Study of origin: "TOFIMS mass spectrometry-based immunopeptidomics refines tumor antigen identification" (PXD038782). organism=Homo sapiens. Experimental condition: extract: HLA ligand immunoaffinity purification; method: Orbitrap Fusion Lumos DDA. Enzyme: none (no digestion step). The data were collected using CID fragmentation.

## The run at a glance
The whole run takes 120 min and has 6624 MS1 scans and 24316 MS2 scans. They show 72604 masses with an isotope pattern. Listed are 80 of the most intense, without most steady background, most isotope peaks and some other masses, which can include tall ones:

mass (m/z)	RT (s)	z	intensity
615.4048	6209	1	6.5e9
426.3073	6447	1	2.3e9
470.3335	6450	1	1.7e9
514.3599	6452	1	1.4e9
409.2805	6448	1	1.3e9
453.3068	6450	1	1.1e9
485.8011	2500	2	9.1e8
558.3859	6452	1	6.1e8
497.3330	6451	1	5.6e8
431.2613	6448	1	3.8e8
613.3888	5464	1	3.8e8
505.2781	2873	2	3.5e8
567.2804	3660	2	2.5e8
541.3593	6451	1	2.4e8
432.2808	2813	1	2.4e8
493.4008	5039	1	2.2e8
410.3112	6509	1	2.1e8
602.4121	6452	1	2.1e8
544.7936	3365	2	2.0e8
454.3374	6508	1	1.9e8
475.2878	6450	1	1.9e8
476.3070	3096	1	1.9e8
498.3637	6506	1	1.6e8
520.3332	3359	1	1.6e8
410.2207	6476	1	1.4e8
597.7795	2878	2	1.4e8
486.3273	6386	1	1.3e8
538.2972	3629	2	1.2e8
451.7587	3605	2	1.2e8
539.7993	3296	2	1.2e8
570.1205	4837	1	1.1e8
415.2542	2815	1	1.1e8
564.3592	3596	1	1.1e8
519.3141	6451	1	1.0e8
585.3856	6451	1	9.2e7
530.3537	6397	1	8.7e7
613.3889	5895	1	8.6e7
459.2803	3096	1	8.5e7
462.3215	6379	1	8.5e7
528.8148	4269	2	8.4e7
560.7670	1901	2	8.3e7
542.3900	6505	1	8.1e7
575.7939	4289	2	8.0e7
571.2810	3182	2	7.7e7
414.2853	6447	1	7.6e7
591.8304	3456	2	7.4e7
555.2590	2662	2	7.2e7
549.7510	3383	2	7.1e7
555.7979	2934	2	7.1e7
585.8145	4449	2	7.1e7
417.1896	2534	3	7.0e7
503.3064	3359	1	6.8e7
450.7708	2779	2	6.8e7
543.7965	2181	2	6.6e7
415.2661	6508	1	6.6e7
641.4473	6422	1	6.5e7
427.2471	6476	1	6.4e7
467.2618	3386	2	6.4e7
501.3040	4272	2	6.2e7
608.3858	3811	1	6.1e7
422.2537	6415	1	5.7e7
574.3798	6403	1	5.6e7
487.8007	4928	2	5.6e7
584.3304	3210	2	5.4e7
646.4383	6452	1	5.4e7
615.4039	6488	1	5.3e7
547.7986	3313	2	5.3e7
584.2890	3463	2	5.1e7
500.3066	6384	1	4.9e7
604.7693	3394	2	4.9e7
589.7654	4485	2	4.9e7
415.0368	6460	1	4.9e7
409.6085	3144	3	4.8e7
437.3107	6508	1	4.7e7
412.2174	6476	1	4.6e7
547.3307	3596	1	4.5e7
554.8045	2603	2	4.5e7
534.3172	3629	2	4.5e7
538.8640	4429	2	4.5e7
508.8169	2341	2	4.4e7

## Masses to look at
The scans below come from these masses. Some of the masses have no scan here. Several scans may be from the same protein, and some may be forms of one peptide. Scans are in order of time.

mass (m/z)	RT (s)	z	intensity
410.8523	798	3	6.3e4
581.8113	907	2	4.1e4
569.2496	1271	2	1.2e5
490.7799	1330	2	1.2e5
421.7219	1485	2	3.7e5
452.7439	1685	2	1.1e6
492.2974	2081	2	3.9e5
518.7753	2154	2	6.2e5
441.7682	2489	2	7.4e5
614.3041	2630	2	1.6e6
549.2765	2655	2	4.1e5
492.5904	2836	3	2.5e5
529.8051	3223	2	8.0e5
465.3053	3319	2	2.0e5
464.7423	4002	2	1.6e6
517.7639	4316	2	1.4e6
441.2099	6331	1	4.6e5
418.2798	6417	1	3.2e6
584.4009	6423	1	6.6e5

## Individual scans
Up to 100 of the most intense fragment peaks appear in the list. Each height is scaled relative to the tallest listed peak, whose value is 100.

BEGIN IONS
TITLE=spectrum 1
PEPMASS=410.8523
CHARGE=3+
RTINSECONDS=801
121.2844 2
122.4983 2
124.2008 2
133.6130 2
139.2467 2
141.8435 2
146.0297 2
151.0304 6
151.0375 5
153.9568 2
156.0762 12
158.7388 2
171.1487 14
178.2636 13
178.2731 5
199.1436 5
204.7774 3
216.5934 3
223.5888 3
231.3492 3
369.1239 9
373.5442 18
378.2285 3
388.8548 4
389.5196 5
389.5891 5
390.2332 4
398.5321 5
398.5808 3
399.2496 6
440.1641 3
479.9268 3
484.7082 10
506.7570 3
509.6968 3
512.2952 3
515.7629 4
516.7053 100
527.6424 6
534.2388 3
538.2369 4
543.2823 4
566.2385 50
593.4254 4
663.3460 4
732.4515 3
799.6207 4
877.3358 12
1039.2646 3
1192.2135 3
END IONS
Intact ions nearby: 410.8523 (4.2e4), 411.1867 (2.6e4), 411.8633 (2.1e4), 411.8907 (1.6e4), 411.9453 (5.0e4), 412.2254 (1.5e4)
Leading candidate: none found

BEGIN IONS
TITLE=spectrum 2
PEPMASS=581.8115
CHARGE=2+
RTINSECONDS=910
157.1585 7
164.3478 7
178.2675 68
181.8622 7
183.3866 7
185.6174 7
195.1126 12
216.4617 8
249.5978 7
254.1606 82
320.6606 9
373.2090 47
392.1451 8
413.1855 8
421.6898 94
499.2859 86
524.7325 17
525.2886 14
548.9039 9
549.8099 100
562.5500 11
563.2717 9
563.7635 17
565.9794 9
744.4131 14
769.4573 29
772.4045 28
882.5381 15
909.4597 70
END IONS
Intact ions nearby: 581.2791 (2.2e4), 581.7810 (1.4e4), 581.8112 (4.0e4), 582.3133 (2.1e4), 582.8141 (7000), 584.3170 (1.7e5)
Leading candidate: RPHHKILDM(ox), 0.98
Peak identities:
772.4045,y6
909.4597,y7
254.1606,b2
769.4573,b6
882.5381,b7
499.2859,b8(2+)
373.2090,b3-H2O
549.8099,precursor-CH4SO(2+)

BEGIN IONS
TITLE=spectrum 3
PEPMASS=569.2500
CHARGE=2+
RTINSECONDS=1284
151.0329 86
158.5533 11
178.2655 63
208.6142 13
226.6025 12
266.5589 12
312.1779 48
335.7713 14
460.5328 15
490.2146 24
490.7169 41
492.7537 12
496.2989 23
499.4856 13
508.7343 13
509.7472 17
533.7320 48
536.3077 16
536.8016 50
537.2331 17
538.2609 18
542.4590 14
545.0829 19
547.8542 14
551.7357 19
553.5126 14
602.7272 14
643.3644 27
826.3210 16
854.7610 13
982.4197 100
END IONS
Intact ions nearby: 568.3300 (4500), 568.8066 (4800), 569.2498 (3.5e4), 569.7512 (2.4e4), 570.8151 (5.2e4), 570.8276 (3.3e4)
Leading candidate: unidentified

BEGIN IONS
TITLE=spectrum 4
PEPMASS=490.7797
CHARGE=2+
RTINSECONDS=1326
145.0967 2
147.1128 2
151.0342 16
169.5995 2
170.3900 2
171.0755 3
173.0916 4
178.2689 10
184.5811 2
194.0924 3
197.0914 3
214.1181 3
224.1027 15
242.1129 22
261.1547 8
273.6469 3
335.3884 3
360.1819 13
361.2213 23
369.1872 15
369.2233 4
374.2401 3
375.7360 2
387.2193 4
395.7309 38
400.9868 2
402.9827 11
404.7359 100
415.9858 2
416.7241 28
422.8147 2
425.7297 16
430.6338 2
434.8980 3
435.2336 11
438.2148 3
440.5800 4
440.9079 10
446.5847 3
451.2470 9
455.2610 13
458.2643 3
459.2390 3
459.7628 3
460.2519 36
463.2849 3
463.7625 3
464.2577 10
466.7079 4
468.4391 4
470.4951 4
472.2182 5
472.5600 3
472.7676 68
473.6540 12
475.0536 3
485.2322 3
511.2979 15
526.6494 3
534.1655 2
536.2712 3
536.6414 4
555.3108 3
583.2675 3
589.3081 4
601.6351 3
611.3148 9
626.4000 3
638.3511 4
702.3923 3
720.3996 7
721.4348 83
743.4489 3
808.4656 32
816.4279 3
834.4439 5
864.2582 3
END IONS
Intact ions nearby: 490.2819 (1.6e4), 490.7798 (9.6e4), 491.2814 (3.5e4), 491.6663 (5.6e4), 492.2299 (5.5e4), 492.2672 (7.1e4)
Leading candidate: ATSPLHINK, 0.99
Peak identities:
147.1128,y1
261.1547,y2
374.2401,y3
511.2979,y4
721.4348,y6
361.2213,y6(2+)
808.4656,y7
404.7359,y7(2+)
455.2610,y8(2+)
173.0916,b2
720.3996,b7
834.4439,b8
395.7309,y7-H2O(2+)
242.1129,b3-H2O
589.3081,b6-H2O
702.3923,b7-H2O
816.4279,b8-H2O
145.0967,a2
435.2336,int(SPLH)

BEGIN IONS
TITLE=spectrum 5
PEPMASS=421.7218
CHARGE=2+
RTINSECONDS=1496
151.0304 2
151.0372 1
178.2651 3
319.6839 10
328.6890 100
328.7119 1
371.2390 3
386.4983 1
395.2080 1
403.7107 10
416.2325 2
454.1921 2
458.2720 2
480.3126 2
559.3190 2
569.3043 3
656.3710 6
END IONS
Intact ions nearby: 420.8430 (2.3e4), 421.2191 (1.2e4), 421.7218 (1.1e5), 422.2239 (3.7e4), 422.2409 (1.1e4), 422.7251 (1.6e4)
Leading candidate: DAPTSPRV, 0.99
Peak identities:
371.2390,y3
458.2720,y4
559.3190,y5
656.3710,y6
328.6890,y6(2+)
319.6839,y6-H2O(2+)
454.1921,b5-H2O

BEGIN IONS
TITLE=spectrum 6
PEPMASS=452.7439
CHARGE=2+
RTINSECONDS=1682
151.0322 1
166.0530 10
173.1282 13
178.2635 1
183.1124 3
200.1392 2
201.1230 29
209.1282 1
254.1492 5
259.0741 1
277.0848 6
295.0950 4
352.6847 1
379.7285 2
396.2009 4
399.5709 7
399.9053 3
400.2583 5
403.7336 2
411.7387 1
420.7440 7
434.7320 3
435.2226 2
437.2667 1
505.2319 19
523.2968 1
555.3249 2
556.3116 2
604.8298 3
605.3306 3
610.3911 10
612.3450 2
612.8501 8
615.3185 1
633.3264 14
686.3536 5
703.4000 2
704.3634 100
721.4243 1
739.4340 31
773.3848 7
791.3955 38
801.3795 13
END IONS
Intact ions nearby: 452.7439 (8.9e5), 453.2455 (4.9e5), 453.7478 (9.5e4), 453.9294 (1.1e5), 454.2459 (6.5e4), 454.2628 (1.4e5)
Leading candidate: ISAKPLEM(ox), 0.99
Peak identities:
166.0530,y1
295.0950,y2
505.2319,y4
633.3264,y5
704.3634,y6
352.6847,y6(2+)
791.3955,y7
396.2009,y7(2+)
201.1230,b2
400.2583,b4
610.3911,b6
739.4340,b7
277.0848,y2-H2O
615.3185,y5-H2O
686.3536,y6-H2O
773.3848,y7-H2O
183.1124,b2-H2O
254.1492,b3-H2O
721.4243,b7-H2O
173.1282,a2
420.7440,precursor-CH4SO(2+)
200.1392,int(AK)

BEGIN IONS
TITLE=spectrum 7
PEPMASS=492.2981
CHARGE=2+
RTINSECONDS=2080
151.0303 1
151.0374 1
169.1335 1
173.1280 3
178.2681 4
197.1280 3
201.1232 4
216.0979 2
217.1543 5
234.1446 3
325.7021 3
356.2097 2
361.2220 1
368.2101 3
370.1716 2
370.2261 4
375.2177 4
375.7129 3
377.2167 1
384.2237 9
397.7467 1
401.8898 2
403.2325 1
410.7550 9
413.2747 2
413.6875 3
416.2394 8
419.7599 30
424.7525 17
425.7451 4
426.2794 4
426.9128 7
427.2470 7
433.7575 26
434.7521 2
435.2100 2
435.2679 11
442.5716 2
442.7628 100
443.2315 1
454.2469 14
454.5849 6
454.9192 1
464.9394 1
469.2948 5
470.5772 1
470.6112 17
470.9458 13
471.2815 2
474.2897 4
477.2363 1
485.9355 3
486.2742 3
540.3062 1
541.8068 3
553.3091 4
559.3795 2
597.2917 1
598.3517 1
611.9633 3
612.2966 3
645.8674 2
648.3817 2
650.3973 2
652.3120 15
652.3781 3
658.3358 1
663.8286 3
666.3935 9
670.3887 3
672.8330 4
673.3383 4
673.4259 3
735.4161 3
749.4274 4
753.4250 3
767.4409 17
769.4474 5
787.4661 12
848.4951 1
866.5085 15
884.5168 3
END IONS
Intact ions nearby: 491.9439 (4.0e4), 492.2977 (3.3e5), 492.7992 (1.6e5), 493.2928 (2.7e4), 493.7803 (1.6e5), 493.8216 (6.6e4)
Leading candidate: VPNNKITVV, 0.99
Peak identities:
217.1543,y2
559.3795,y5
673.4259,y6
787.4661,y7
884.5168,y8
442.7628,y8(2+)
197.1280,b2
553.3091,b5
666.3935,b6
767.4409,b7
384.2237,b7(2+)
866.5085,b8
433.7575,b8(2+)
413.2747,y4-H2O
648.3817,b6-H2O
749.4274,b7-H2O
375.2177,b7-H2O(2+)
375.7129,b7-NH3(2+)
848.4951,b8-H2O
424.7525,b8-H2O(2+)
169.1335,a2
173.1280,int(TV-CO)
201.1232,int(TV)

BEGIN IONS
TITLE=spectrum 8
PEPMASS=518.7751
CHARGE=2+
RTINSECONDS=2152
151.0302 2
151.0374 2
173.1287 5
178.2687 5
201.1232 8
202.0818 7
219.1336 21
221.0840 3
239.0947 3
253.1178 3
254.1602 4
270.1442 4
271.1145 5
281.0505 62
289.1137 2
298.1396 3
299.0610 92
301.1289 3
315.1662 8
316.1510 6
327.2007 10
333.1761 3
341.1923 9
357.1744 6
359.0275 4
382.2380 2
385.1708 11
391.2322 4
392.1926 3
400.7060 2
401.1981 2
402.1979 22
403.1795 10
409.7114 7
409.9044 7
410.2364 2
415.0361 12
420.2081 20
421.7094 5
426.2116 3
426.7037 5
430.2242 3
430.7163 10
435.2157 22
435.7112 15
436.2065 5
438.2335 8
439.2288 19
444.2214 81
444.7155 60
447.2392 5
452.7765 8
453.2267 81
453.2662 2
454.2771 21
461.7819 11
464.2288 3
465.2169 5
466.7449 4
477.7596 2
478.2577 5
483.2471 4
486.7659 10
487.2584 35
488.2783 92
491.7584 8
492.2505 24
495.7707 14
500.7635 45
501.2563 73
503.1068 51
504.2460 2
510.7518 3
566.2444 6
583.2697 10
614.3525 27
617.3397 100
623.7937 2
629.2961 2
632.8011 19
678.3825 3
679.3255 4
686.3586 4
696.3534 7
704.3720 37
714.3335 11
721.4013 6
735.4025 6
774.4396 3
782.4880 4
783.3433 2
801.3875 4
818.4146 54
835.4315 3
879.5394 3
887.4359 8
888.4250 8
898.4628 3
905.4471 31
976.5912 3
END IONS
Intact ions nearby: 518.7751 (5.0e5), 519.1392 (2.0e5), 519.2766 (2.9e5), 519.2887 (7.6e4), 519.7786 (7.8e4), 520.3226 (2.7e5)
Leading candidate: SPRIYSNSL, 0.99
Peak identities:
219.1336,y2
333.1761,y3
420.2081,y4
583.2697,y5
696.3534,y6
341.1923,b3
454.2771,b4
617.3397,b5
704.3720,b6
818.4146,b7
409.7114,b7(2+)
905.4471,b8
453.2267,b8(2+)
201.1232,y2-H2O
315.1662,y3-H2O
316.1510,y3-NH3
402.1979,y4-H2O
403.1795,y4-NH3
566.2444,y5-NH3
679.3255,y6-NH3
835.4315,y7-NH3
466.7449,y8-NH3(2+)
686.3586,b6-H2O
801.3875,b7-NH3
400.7060,b7-H2O(2+)
401.1981,b7-NH3(2+)
887.4359,b8-H2O
888.4250,b8-NH3
444.2214,b8-H2O(2+)
444.7155,b8-NH3(2+)
202.0818,int(SN)
254.1602,int(PR)
289.1137,int(SNS)

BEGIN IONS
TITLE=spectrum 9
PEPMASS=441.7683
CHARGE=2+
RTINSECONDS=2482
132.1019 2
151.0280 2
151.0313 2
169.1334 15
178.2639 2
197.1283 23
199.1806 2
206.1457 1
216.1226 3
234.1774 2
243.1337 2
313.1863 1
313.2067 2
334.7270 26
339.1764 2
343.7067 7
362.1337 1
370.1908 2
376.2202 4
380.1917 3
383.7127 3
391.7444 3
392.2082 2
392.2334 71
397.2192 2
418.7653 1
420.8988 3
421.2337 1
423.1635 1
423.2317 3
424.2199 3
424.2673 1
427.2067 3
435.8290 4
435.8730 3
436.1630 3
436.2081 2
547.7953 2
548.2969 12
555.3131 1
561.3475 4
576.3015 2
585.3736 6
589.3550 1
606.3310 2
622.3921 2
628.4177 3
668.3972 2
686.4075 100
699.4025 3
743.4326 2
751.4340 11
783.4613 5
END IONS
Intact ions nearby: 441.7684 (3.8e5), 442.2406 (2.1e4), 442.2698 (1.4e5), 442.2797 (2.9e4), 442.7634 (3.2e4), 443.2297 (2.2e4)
Leading candidate: VPPKSLEI, 0.90
Peak identities:
132.1019,y1
589.3550,y5
686.4075,y6
343.7067,y6(2+)
783.4613,y7
392.2334,y7(2+)
197.1283,b2
622.3921,b6
751.4340,b7
376.2202,b7(2+)
243.1337,y2-H2O
668.3972,y6-H2O
169.1334,a2
313.1863,int(PKS)
555.3131,int(PKSLE)

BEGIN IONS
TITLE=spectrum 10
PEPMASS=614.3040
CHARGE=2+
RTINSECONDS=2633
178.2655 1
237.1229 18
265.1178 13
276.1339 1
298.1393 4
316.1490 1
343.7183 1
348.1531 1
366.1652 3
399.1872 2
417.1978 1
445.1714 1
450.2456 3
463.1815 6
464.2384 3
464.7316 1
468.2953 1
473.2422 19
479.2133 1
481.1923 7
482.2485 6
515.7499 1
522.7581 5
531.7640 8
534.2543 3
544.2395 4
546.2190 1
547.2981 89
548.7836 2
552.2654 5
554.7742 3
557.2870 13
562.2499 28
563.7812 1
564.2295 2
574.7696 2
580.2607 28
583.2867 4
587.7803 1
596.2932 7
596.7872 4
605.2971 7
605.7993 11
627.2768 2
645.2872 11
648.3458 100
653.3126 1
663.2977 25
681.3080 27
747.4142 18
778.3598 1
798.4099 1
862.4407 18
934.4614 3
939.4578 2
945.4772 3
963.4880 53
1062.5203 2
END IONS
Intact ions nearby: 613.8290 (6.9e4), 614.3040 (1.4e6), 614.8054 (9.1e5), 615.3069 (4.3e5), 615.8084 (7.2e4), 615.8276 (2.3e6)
Leading candidate: TYTDVTPRQF, 0.99
Peak identities:
450.2456,y3
547.2981,y4
648.3458,y5
747.4142,y6
862.4407,y7
963.4880,y8
482.2485,y8(2+)
563.7812,y9(2+)
265.1178,b2
366.1652,b3
481.1923,b4
580.2607,b5
681.3080,b6
778.3598,b7
934.4614,b8
1062.5203,b9
531.7640,b9(2+)
276.1339,y2-H2O
945.4772,y8-H2O
473.2422,y8-H2O(2+)
554.7742,y9-H2O(2+)
348.1531,b3-H2O
463.1815,b4-H2O
562.2499,b5-H2O
663.2977,b6-H2O
522.7581,b9-H2O(2+)
237.1229,a2
552.2654,a5
653.3126,a6
605.2971,precursor-H2O(2+)
298.1393,int(TDV-H2O)
316.1490,int(TDV)
417.1978,int(TDVT)
479.2133,int(YTDV)

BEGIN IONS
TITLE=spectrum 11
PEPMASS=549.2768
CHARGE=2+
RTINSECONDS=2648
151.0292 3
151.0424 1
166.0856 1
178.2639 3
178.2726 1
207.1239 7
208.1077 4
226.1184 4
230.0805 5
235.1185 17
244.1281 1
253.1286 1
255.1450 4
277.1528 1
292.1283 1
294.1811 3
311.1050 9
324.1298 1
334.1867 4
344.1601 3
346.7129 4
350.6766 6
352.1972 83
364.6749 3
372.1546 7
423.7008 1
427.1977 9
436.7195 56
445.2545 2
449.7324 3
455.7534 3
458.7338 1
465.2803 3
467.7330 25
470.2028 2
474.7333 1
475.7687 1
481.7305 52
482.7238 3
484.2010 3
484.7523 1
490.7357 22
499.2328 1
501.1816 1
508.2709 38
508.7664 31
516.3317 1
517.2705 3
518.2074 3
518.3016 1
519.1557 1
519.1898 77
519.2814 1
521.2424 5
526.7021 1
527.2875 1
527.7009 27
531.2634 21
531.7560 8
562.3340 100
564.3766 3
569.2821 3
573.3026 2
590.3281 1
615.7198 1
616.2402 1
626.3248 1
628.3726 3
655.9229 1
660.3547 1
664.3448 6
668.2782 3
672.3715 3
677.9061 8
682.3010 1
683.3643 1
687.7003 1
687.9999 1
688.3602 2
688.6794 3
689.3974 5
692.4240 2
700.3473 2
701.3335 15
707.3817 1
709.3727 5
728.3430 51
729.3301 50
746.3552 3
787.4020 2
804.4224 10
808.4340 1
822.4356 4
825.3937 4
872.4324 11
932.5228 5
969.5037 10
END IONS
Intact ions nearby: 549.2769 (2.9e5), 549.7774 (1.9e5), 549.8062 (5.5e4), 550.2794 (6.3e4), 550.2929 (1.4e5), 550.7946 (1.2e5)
Leading candidate: QPYM(ox)PIPHV, 0.99
Peak identities:
255.1450,y2
352.1972,y3
465.2803,y4
562.3340,y5
709.3727,y6
872.4324,y7
436.7195,y7(2+)
226.1184,b2
746.3552,b6
490.7357,b8(2+)
334.1867,y3-H2O
808.4340,y7-CH4SO
208.1077,b2-H2O
372.1546,b3-NH3
518.2074,b4-H2O
519.1898,b4-NH3
616.2402,b5-NH3
728.3430,b6-H2O
729.3301,b6-NH3
825.3937,b7-H2O
481.7305,b8-H2O(2+)
207.1239,int(PH-CO)
235.1185,int(PH)
311.1050,int(YM(ox))
445.2545,int(PIPH)
521.2424,int(YM(ox)PI)

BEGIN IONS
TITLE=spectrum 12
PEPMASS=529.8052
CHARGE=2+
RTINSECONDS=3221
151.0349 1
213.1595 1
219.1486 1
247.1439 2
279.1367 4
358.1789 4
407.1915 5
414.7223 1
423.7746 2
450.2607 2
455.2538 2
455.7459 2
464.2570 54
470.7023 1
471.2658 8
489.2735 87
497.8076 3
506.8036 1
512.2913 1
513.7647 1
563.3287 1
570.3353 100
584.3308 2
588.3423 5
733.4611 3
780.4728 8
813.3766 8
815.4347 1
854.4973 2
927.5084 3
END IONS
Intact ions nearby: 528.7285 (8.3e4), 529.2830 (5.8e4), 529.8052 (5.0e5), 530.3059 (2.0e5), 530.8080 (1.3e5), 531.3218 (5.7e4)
Leading candidate: RSVQVPLM(ox)L, 0.99
Peak identities:
279.1367,y2
489.2735,y4
588.3423,y5
471.2658,b4
570.3353,b5
780.4728,b7
927.5084,b8
464.2570,b8(2+)
455.2538,b8-H2O(2+)
455.7459,b8-NH3(2+)
497.8076,precursor-CH4SO(2+)
358.1789,int(PLM(ox))

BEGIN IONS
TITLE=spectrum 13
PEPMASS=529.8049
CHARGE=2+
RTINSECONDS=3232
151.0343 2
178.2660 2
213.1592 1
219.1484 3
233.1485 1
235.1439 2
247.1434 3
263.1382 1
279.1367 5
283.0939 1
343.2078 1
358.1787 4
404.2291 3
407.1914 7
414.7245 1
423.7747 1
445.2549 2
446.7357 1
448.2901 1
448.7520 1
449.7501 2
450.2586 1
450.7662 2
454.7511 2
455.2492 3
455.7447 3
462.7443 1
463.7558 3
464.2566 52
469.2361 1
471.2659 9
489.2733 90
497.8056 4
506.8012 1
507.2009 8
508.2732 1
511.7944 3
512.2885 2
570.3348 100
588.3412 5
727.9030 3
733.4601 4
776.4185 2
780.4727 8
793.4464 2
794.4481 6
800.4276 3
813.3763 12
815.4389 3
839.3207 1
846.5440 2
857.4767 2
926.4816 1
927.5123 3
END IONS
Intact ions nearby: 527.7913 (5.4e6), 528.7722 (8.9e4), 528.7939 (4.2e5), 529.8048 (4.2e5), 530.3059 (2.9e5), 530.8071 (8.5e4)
Same precursor as scan 12 and at about the same time. The peaks in common include that scan's b4, b5, b7, b8, b8(2+), y2, y4 and y5.
Leading candidate: RSVQVPLM(ox)L, 0.99
Peak identities:
279.1367,y2
489.2733,y4
588.3412,y5
343.2078,b3
471.2659,b4
570.3348,b5
780.4727,b7
927.5123,b8
464.2566,b8(2+)
455.2492,b8-H2O(2+)
455.7447,b8-NH3(2+)
497.8056,precursor-CH4SO(2+)
358.1787,int(PLM(ox))

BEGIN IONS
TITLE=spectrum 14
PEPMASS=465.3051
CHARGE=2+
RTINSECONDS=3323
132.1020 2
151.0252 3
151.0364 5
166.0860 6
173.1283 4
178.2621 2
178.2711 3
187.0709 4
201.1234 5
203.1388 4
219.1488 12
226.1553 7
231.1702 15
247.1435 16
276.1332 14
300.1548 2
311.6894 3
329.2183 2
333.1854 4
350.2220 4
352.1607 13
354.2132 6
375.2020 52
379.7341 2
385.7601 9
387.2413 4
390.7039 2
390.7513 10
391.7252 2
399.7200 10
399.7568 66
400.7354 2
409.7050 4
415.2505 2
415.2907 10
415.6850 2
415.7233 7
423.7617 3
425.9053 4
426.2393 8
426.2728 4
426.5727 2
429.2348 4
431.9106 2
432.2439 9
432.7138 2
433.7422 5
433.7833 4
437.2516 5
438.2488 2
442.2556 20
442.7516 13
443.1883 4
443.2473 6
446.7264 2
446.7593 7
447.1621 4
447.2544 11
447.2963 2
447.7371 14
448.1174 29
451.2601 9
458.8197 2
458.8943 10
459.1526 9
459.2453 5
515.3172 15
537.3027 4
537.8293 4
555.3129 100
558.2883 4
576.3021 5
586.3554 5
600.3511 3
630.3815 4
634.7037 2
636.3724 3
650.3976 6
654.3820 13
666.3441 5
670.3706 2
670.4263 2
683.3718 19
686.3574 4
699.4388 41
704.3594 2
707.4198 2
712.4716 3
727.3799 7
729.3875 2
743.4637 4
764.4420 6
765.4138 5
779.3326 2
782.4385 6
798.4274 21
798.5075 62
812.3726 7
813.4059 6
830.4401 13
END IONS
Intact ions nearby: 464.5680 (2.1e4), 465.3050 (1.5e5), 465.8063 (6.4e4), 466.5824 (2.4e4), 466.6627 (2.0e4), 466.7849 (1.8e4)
Leading candidate: KTVSVALVL, 0.90
Peak identities:
132.1020,y1
231.1702,y2
415.2907,y4
329.2183,b3
515.3172,b5
586.3554,b6
699.4388,b7
350.2220,b7(2+)
798.5075,b8
399.7568,b8(2+)
390.7513,b8-H2O(2+)

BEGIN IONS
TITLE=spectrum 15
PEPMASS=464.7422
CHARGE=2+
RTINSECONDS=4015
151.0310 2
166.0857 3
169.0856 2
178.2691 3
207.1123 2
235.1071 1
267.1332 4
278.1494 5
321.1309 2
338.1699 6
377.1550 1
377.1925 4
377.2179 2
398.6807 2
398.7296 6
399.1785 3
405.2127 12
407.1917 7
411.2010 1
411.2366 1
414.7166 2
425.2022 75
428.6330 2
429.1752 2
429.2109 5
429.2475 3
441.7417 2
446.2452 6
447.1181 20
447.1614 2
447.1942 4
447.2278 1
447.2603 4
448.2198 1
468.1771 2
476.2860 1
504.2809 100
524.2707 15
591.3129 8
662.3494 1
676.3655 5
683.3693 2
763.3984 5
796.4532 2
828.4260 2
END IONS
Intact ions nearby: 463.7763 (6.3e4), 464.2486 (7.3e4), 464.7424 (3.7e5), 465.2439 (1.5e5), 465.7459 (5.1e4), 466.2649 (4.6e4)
Leading candidate: AYGLVSATF, 0.99
Peak identities:
166.0857,y1
267.1332,y2
338.1699,y3
425.2022,y4
524.2707,y5
235.1071,b2
405.2127,b4
504.2809,b5
591.3129,b6
662.3494,b7
763.3984,b8
407.1917,y4-H2O
676.3655,y7-H2O
207.1123,a2
377.2179,a4
476.2860,a5

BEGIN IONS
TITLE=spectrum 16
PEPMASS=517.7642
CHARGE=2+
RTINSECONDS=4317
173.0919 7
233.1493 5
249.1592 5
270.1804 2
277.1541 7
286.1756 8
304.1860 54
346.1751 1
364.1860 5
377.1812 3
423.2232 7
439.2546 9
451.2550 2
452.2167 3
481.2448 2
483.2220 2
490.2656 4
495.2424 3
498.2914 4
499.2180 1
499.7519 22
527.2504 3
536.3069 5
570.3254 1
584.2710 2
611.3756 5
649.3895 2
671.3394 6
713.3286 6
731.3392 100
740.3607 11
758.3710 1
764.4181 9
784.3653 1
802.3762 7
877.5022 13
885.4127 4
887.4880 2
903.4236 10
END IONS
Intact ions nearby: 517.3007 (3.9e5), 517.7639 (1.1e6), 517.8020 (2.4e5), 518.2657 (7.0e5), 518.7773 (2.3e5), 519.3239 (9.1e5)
Leading candidate: IYSYGFATI, 0.99
Peak identities:
233.1493,y2
304.1860,y3
451.2550,y4
671.3394,y6
758.3710,y7
277.1541,b2
364.1860,b3
527.2504,b4
584.2710,b5
731.3392,b6
802.3762,b7
903.4236,b8
286.1756,y3-H2O
490.2656,y5-H2O
740.3607,y7-H2O
346.1751,b3-H2O
713.3286,b6-H2O
784.3653,b7-H2O
885.4127,b8-H2O
249.1592,a2
173.0919,int(AT)
377.1812,int(GFAT)
Looks chimeric with: GVIDLIFEK, 2+, precursor 517.30. Ions: b3 270.1804, y3 423.2232, b5 498.2914, y4 536.3069, b6 611.3756, y5 649.3895, y6 764.4181, y7 877.5022, b8 887.4880

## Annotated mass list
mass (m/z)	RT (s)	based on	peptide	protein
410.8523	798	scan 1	unknown	-
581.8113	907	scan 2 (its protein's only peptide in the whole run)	RPHHKILDM(ox)	NSUN2 (rests on one peptide)
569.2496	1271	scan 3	unknown	-
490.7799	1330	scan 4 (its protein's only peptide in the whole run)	ATSPLHINK	KIF16B (rests on one peptide)
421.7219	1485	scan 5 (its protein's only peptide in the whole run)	DAPTSPRV	PPP6R1 (rests on one peptide)
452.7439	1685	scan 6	ISAKPLEM(ox)	STARD7
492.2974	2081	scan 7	VPNNKITVV	LDHB
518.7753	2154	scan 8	SPRIYSNSL	LEMD3
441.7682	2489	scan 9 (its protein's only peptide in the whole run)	VPPKSLEI	COBLL1 (rests on one peptide)
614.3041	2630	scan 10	TYTDVTPRQF	STARD7
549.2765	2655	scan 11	QPYM(ox)PIPHV	LEMD3
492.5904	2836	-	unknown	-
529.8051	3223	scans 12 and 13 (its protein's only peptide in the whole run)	RSVQVPLM(ox)L	KCNE4 (rests on one peptide)
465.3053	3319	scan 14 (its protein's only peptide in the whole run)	KTVSVALVL	RPTOR (rests on one peptide)
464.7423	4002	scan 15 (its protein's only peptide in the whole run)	AYGLVSATF	MFSD14A (rests on one peptide)
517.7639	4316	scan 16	IYSYGFATI	SPTLC1
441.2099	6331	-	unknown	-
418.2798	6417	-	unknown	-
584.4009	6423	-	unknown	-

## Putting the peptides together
- Scans 6 and 10: 2 peptides of StAR-related lipid transfer protein 7, mitochondrial (STARD7, Q9NQZ5). These scans cover residues 170-179 and 336-343 of its 370 residues.
- Scans 8 and 11: 2 peptides of Inner nuclear membrane protein Man1 (LEMD3, Q9Y2U8). These scans cover residues 402-410 and 691-699 of its 911 residues.